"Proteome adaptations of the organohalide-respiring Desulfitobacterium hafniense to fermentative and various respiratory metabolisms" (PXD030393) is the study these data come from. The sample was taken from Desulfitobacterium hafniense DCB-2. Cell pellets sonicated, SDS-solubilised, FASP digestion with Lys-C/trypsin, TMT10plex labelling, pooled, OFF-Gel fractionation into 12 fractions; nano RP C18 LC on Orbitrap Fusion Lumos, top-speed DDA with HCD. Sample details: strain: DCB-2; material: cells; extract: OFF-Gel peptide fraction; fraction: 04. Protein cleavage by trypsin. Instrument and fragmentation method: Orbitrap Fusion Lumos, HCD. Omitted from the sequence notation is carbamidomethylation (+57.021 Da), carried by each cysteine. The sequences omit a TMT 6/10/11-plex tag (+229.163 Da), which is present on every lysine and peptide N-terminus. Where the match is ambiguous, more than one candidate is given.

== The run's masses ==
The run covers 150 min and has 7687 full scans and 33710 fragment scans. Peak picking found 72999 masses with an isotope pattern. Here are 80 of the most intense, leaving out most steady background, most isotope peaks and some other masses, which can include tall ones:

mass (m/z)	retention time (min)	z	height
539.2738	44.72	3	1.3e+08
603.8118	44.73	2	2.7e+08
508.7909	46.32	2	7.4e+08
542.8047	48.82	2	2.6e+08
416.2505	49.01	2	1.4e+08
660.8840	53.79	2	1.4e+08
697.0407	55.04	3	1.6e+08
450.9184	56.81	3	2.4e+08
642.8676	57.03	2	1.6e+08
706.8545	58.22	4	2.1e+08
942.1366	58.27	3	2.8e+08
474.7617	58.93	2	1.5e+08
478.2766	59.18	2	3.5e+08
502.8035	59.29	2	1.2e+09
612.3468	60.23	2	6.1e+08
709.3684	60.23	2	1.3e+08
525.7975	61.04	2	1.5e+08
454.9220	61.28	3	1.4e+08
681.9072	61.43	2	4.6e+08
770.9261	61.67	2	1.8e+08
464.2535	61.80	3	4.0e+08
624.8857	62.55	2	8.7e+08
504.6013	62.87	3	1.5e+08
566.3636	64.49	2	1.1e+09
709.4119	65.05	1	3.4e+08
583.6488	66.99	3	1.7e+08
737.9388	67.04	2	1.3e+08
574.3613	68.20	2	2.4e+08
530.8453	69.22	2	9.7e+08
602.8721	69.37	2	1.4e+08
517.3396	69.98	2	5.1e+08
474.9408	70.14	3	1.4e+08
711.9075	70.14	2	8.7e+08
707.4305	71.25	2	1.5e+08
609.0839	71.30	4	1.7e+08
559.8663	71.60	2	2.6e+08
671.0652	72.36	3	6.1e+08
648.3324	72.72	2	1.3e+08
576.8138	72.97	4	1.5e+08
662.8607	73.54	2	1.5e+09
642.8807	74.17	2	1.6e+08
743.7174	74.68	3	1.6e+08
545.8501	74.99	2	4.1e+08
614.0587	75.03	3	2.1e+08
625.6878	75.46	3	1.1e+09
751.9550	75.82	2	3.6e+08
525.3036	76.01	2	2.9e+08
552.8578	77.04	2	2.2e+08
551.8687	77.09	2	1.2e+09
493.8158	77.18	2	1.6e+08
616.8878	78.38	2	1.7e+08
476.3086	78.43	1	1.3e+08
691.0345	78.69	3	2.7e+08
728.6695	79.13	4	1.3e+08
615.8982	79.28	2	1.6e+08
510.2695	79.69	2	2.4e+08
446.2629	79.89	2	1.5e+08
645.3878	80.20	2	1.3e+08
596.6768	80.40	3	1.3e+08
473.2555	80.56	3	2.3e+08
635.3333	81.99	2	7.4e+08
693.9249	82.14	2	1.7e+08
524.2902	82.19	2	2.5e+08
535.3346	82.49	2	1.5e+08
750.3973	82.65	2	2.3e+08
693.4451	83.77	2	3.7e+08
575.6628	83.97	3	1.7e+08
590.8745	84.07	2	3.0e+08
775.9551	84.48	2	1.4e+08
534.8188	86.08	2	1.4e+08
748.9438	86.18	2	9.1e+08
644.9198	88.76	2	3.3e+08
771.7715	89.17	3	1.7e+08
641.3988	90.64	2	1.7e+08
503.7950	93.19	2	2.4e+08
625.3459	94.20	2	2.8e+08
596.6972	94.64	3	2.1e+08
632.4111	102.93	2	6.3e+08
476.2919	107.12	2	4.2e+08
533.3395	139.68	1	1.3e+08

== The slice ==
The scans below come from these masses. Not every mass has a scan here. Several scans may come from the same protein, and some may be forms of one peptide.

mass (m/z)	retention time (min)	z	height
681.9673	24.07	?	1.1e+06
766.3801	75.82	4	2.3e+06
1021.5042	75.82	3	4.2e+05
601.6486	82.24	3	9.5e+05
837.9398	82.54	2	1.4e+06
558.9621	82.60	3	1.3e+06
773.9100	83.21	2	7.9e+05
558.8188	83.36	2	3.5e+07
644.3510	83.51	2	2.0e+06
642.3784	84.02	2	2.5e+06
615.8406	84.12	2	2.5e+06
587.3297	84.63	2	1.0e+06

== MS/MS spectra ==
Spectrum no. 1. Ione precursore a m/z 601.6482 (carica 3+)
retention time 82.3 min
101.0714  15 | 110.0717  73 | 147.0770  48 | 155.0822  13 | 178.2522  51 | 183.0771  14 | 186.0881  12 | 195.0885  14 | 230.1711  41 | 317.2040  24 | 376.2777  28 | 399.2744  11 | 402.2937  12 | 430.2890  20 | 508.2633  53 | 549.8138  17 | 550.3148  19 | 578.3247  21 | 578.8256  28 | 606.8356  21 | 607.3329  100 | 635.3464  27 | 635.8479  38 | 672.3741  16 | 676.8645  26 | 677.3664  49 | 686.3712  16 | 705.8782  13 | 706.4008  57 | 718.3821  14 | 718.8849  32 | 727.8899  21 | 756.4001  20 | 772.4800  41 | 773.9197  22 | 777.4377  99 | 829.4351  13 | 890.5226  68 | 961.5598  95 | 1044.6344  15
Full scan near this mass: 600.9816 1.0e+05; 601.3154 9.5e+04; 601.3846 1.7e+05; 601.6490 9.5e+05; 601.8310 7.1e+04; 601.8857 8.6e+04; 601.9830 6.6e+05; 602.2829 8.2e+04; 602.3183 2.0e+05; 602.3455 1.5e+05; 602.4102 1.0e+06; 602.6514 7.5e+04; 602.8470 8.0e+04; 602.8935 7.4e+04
What each peak is: 147.08 y2 +AG, 508.26 b2 +YD, 607.33 b3 +V, 706.40 b4 +V, 777.44 b5 +A, 890.52 b6 +L, 961.56 b7 +A, 549.81 b8^2 +H, 578.32 b9^2 +G, 606.84 b10^2 +G, 635.35 b11^2 +G, 676.86 b12-18^2, 186.09 internal GQ, 195.09 internal HG, 101.07 imm. Q, 110.07 imm. H, 230.17 whole tag, 550.31 b8^2 iso1, 578.83 b9^2 iso1, 635.85 b11^2 iso1
Likeliest peptide: YDVVALAHGGGTTGQAG, probability 99%
From: Small ribosomal subunit protein uS9 (rpsI, B8FW05)

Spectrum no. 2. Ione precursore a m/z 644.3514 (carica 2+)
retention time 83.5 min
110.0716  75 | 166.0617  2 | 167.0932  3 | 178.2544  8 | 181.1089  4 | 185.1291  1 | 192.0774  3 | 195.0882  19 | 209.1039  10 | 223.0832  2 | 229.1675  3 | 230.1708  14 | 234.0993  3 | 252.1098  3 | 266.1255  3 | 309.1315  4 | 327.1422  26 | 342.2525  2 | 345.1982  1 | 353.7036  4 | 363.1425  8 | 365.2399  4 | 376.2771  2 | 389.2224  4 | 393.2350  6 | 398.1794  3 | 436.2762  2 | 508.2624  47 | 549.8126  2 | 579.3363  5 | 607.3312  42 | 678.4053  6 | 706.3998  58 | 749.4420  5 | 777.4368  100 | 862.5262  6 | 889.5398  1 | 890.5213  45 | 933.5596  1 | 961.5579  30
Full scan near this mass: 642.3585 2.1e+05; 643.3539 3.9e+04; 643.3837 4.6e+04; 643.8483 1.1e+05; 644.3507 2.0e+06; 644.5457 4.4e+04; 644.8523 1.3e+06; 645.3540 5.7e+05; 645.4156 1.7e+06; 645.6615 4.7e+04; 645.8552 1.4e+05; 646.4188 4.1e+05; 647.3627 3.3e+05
Relative to scan 1, the neutral mass is about 515.23 Da lighter. Recurring here: that scan's b2, b3, b4, b5, b6, b7 and b8^2.
What each peak is: 327.14 y4, 398.18 y5 +A, 393.24 b1 +Y, 508.26 b2 +D, 607.33 b3 +V, 706.40 b4 +V, 777.44 b5 +A, 890.52 b6 +L, 961.56 b7 +A, 549.81 b8^2 +H, 309.13 y4-18, 365.24 a1, 579.34 a3, 678.41 a4, 749.44 a5, 862.53 a6, 933.56 a7, 167.09 internal HG-28, 181.11 internal AH-28, 185.13 internal AL, 195.09 internal HG, 209.10 internal AH, 252.11 internal HGG, 266.13 internal AHG, 110.07 imm. H, 230.17 whole tag
Likeliest peptide: YDVVALAHGGG, probability 99%
From: Small ribosomal subunit protein uS9 (rpsI, B8FW05)

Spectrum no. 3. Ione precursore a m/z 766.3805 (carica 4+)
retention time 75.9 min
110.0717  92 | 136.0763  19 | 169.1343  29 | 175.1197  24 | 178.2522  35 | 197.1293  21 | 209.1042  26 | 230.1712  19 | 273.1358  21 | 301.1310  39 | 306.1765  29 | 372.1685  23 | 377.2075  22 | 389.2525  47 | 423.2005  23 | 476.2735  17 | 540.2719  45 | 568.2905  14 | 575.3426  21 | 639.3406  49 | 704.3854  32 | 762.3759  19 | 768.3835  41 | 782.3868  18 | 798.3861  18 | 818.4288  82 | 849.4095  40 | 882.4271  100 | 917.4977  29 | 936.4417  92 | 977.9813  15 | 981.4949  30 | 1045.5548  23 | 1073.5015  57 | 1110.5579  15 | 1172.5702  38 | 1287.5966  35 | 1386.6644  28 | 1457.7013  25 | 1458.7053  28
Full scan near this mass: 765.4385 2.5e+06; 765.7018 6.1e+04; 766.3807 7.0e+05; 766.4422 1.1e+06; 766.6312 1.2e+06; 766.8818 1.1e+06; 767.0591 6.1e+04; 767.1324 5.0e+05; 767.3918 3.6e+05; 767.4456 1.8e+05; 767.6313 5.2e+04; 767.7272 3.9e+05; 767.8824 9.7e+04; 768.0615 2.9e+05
What each peak is: 175.12 y1 +R, 389.25 y3 +LT, 762.38 y7, 849.41 y8 +S, 936.44 y9 +S, 1073.50 y10 +H, 1172.57 y11 +V, 1287.60 y12 +D, 1386.66 y13 +V, 1457.70 y14 +A, 377.21 b1 +M[Oxidation], 540.27 b2 +Y, 639.34 b3 +V, 768.38 b4 +E, 882.43 b5 +N, 981.49 b6 +V, 476.27 b2-64, 575.34 b3-64, 704.39 b4-64, 818.43 b5-64, 917.50 b6-64, 1045.55 b7-64, 169.13 internal PV-28, 197.13 internal PV, 209.10 internal HA, 273.14 internal YH-28, 301.13 internal YH, 372.17 internal YHA, 423.20 internal HAVD, 568.29 internal PVYHA, 110.07 imm. H, 136.08 imm. Y, 230.17 whole tag, 1458.71 y14 iso1
Likeliest peptide: M[Oxidation]YVENVQPVYHAVDVHSSNGSDLTR, probability 99%
From: Radical SAM domain protein (Dhaf_4172, B8FTT8)

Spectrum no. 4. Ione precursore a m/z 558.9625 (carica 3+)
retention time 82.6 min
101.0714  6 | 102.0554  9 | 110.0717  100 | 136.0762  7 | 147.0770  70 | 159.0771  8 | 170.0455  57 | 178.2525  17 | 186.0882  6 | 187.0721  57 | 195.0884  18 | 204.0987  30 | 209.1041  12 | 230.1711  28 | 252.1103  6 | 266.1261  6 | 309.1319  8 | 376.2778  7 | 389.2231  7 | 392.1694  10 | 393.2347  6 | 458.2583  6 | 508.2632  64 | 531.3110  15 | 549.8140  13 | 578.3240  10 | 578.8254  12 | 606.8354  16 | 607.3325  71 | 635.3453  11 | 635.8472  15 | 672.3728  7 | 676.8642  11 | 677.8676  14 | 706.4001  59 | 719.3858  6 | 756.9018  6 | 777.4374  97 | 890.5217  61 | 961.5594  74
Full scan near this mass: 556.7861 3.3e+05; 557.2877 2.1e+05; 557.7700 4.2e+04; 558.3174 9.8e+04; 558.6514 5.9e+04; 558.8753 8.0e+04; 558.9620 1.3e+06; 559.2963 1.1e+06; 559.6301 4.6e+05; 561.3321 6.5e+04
Relative to scan 1, the neutral mass is about 128.06 Da lighter. Shared peaks include scan 1's b4, b5, b6, b7, b8^2, b9^2, b10^2 and b11^2.
What each peak is: 147.08 y1 +Q, 204.10 y2 +G, 393.23 b1 +Y, 508.26 b2 +D, 607.33 b3 +V, 706.40 b4 +V, 777.44 b5 +A, 890.52 b6 +L, 961.56 b7 +A, 549.81 b8^2 +H, 578.32 b9^2 +G, 606.84 b10^2 +G, 635.35 b11^2 +G, 186.09 y2-18, 187.07 y2-17, 676.86 b12-18^2, 159.08 internal GT, 195.09 internal HG, 209.10 internal AH, 252.11 internal HGG, 266.13 internal AHG, 309.13 internal HGGG, 101.07 imm. Q, 110.07 imm. H, 136.08 imm. Y, 230.17 whole tag, 578.83 b9^2 iso1, 635.85 b11^2 iso1
Likeliest peptide: YDVVALAHGGGTTGQ, probability 99%
From: Small ribosomal subunit protein uS9 (rpsI, B8FW05)

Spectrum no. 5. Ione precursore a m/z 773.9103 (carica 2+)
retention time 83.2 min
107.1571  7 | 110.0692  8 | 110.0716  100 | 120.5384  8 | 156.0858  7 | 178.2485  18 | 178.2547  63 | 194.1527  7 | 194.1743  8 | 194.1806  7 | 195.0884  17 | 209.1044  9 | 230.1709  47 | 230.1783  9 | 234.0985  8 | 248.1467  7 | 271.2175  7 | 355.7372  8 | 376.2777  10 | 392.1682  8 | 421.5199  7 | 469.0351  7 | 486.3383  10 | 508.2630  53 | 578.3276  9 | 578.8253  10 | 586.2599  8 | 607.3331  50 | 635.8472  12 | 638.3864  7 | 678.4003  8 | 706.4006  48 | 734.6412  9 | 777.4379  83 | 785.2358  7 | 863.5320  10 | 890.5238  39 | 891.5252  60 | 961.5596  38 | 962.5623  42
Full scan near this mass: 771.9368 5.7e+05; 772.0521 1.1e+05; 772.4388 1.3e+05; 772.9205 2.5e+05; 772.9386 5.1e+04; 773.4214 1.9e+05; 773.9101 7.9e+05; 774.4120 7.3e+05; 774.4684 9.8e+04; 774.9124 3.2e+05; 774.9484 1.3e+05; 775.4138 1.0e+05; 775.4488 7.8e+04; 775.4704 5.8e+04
Compared with scan 4, the neutral mass is about 128.06 Da lighter. Recurring here: scan 4's b2, b3, b4, b5, b6, b7 and b9^2.
What each peak is: 586.26 y7, 508.26 b2 +YD, 607.33 b3 +V, 706.40 b4 +V, 777.44 b5 +A, 890.52 b6 +L, 961.56 b7 +A, 578.33 b9^2 +HG, 195.09 internal HG, 209.10 internal AH, 110.07 imm. H, 230.17 whole tag, 578.83 b9^2 iso1, 962.56 b7 iso1
Likeliest peptide: YDVVALAHGGGTTG, probability 99%
From: Small ribosomal subunit protein uS9 (rpsI, B8FW05)

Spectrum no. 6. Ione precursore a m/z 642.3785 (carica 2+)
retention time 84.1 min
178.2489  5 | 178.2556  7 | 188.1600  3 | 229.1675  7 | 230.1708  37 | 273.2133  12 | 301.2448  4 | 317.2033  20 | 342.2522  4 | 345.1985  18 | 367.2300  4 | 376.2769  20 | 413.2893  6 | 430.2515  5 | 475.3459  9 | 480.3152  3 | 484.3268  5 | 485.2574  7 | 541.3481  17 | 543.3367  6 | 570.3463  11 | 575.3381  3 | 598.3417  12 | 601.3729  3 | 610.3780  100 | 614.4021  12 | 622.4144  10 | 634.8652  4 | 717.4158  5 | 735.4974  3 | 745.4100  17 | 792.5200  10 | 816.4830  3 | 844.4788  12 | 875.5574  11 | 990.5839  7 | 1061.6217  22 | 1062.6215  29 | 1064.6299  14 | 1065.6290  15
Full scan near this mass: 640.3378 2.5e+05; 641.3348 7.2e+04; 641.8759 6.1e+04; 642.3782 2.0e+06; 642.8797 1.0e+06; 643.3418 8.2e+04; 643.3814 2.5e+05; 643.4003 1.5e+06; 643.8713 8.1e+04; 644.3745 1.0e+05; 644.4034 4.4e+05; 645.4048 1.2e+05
What each peak is: 376.28 y1 +K, 475.35 y2 +V, 622.41 y3 +F, 735.50 y4 +L, 792.52 y5 +G, 345.20 b1 +D, 875.56 y6-64, 485.26 b3-64, 598.34 b4-64, 745.41 b5-64, 844.48 b6-64, 317.20 a1, 610.38 prec-64^2, 230.17 whole tag
Likeliest peptide: DM[Oxidation]GLFVK, probability 99%
From: Radical SAM domain protein (Dhaf_4172, B8FTT8)

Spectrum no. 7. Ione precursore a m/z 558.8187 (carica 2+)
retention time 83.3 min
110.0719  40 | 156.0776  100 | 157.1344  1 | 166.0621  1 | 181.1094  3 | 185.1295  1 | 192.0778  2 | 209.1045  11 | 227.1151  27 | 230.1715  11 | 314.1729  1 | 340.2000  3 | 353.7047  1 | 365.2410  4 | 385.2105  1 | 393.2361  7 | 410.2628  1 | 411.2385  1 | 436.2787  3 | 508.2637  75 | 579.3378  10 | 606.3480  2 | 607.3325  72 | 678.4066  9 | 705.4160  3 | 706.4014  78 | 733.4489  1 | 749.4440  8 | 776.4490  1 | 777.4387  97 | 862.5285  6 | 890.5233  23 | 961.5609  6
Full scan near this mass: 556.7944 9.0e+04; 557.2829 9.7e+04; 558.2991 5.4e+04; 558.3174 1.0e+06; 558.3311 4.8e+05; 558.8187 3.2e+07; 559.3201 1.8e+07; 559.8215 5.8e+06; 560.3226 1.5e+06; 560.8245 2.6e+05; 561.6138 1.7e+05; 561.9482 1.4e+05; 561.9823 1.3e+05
Compared with scan 2, this peptide measures about 171.07 Da lighter. Recurring here: scan 2's b1, b2, b3, b4, b5, b6 and b7. Shifted by that mass: that scan's y4 to 156.08 (y1 here), y5 to 227.12 (y2 here).
What each peak is: 156.08 y1 +H, 227.12 y2 +A, 340.20 y3 +L, 411.24 y4 +A, 393.24 b1 +Y, 508.26 b2 +D, 607.33 b3 +V, 706.40 b4 +V, 777.44 b5 +A, 890.52 b6 +L, 961.56 b7 +A, 209.10 y2-18, 365.24 a1, 579.34 a3, 678.41 a4, 749.44 a5, 862.53 a6, 157.13 internal AL-28, 185.13 internal AL, 314.17 internal DVV, 385.21 internal DVVA, 110.07 imm. H, 230.17 whole tag
Likeliest peptide: YDVVALAH, probability 99%
From: Small ribosomal subunit protein uS9 (rpsI, B8FW05)

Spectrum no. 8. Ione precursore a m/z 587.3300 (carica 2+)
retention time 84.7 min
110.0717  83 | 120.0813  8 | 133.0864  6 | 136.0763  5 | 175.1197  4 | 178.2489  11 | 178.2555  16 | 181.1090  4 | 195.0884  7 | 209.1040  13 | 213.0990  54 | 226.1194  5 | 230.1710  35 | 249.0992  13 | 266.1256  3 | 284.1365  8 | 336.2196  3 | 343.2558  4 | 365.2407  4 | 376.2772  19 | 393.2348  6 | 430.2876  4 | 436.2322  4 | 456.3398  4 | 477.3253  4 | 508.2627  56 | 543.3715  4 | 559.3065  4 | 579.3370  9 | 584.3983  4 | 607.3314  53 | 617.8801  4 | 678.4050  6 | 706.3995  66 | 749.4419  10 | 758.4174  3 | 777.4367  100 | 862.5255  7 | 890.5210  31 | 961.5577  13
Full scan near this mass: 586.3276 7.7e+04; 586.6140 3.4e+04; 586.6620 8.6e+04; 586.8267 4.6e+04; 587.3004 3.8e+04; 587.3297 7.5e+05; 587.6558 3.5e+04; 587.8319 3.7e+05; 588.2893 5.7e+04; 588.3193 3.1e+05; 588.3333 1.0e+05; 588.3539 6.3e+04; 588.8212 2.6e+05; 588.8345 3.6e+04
Relative to scan 7, the neutral mass is about 57.02 Da heavier. The peaks in common include scan 7's b1, b2, b3, b4, b5, b6 and b7. Shifted by that mass: that scan's y1 to 213.10 (y2 here), y2 to 284.14 (y3 here).
What each peak is: 213.10 y2 +HG, 284.14 y3 +A, 393.23 b1 +Y, 508.26 b2 +D, 607.33 b3 +V, 706.40 b4 +V, 777.44 b5 +A, 890.52 b6 +L, 961.56 b7 +A, 195.09 y2-18, 266.13 y3-18, 365.24 a1, 579.34 a3, 678.41 a4, 749.44 a5, 862.53 a6, 181.11 internal AH-28, 209.10 internal AH, 110.07 imm. H, 136.08 imm. Y, 230.17 whole tag
Likeliest peptide: YDVVALAHG, probability 99%
From: Small ribosomal subunit protein uS9 (rpsI, B8FW05)

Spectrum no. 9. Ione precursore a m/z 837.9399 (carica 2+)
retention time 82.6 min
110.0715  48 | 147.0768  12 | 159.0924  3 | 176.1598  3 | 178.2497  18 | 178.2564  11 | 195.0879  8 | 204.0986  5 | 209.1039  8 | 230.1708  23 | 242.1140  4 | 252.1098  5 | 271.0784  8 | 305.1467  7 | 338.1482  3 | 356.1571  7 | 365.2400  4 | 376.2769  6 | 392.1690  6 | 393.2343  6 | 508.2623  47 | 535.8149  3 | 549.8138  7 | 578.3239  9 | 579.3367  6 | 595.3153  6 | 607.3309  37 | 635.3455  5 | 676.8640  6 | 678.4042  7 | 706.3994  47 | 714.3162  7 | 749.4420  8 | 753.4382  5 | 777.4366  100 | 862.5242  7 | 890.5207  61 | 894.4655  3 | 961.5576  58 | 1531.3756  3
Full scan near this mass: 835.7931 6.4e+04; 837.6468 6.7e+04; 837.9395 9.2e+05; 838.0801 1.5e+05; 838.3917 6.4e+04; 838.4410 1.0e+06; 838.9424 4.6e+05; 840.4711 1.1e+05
Same neutral mass as scan 4, in a different charge state and at about the same time. Recurring here: scan 4's b5, b6, b7, b8^2, b9^2, b11^2, y1 and y2.
What each peak is: 147.08 y1 +Q, 204.10 y2 +G, 305.15 y3 +T, 714.32 y8, 393.23 b1 +Y, 508.26 b2 +D, 607.33 b3 +V, 706.40 b4 +V, 777.44 b5 +A, 890.52 b6 +L, 961.56 b7 +A, 549.81 b8^2 +H, 578.32 b9^2 +G, 635.35 b11^2 +GG, 676.86 b12-18^2, 365.24 a1, 579.34 a3, 678.40 a4, 749.44 a5, 862.52 a6, 195.09 internal HG, 209.10 internal AH, 252.11 internal HGG, 110.07 imm. H, 230.17 whole tag
Likeliest peptide: YDVVALAHGGGTTGQ, probability 99%
From: Small ribosomal subunit protein uS9 (rpsI, B8FW05)

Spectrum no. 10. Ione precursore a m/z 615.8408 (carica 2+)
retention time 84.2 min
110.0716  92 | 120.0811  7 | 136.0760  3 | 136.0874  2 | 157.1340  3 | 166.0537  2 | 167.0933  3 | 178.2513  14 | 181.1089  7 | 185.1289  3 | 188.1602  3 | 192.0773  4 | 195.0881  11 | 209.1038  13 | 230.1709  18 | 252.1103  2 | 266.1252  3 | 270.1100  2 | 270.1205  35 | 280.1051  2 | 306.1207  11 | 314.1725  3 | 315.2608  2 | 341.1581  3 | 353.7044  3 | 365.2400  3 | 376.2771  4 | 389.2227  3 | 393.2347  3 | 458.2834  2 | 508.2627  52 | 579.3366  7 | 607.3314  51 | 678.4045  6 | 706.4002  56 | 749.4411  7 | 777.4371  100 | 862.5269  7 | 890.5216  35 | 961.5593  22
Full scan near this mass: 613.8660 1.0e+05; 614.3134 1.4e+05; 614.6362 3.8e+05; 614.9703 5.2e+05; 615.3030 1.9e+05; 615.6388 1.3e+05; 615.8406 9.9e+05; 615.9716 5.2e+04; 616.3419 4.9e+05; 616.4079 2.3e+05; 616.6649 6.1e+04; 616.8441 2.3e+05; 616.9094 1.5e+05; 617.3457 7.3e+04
Against scan 2, this peptide measures about 57.02 Da lighter. Shared peaks include scan 2's b1, b2, b3, b4, b5, b6 and b7. Shifted by that mass: that scan's y4 to 270.12 (y3 here), y5 to 341.16 (y4 here).
What each peak is: 270.12 y3 +HGG, 341.16 y4 +A, 393.23 b1 +Y, 508.26 b2 +D, 607.33 b3 +V, 706.40 b4 +V, 777.44 b5 +A, 890.52 b6 +L, 961.56 b7 +A, 252.11 y3-18, 365.24 a1, 579.34 a3, 678.40 a4, 749.44 a5, 862.53 a6, 157.13 internal AL-28, 167.09 internal HG-28, 181.11 internal AH-28, 185.13 internal AL, 195.09 internal HG, 209.10 internal AH, 266.13 internal AHG, 314.17 internal DVV, 110.07 imm. H, 136.08 imm. Y, 230.17 whole tag
Likeliest peptide: YDVVALAHGG, probability 99%
From: Small ribosomal subunit protein uS9 (rpsI, B8FW05)

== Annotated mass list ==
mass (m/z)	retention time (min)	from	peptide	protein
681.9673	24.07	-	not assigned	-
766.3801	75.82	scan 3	M[Oxidation]YVENVQPVYHAVDVHSSNGSDLTR	Radical SAM domain protein (B8FTT8)
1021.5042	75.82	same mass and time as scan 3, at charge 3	M[Oxidation]YVENVQPVYHAVDVHSSNGSDLTR	Radical SAM domain protein (B8FTT8)
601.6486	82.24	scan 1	YDVVALAHGGGTTGQAG	rpsI
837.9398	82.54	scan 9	YDVVALAHGGGTTGQ	rpsI
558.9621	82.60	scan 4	YDVVALAHGGGTTGQ	rpsI
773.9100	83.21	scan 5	YDVVALAHGGGTTG	rpsI
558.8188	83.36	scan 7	YDVVALAH	rpsI
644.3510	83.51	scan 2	YDVVALAHGGG	rpsI
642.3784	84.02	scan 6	DM[Oxidation]GLFVK	Radical SAM domain protein (B8FTT8)
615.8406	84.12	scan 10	YDVVALAHGG	rpsI
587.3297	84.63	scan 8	YDVVALAHG	rpsI

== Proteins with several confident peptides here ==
- Scans 1, 2, 4, 5, 7, 8, 9 and 10: 7 peptides of Small ribosomal subunit protein uS9 (rpsI, B8FW05). These scans cover residues 62-78 of its 131 residues.
- Scans 3 and 6: 2 peptides of Radical SAM domain protein (Dhaf_4172, B8FTT8). These scans cover residues 178-184 and 209-233 of its 338 residues.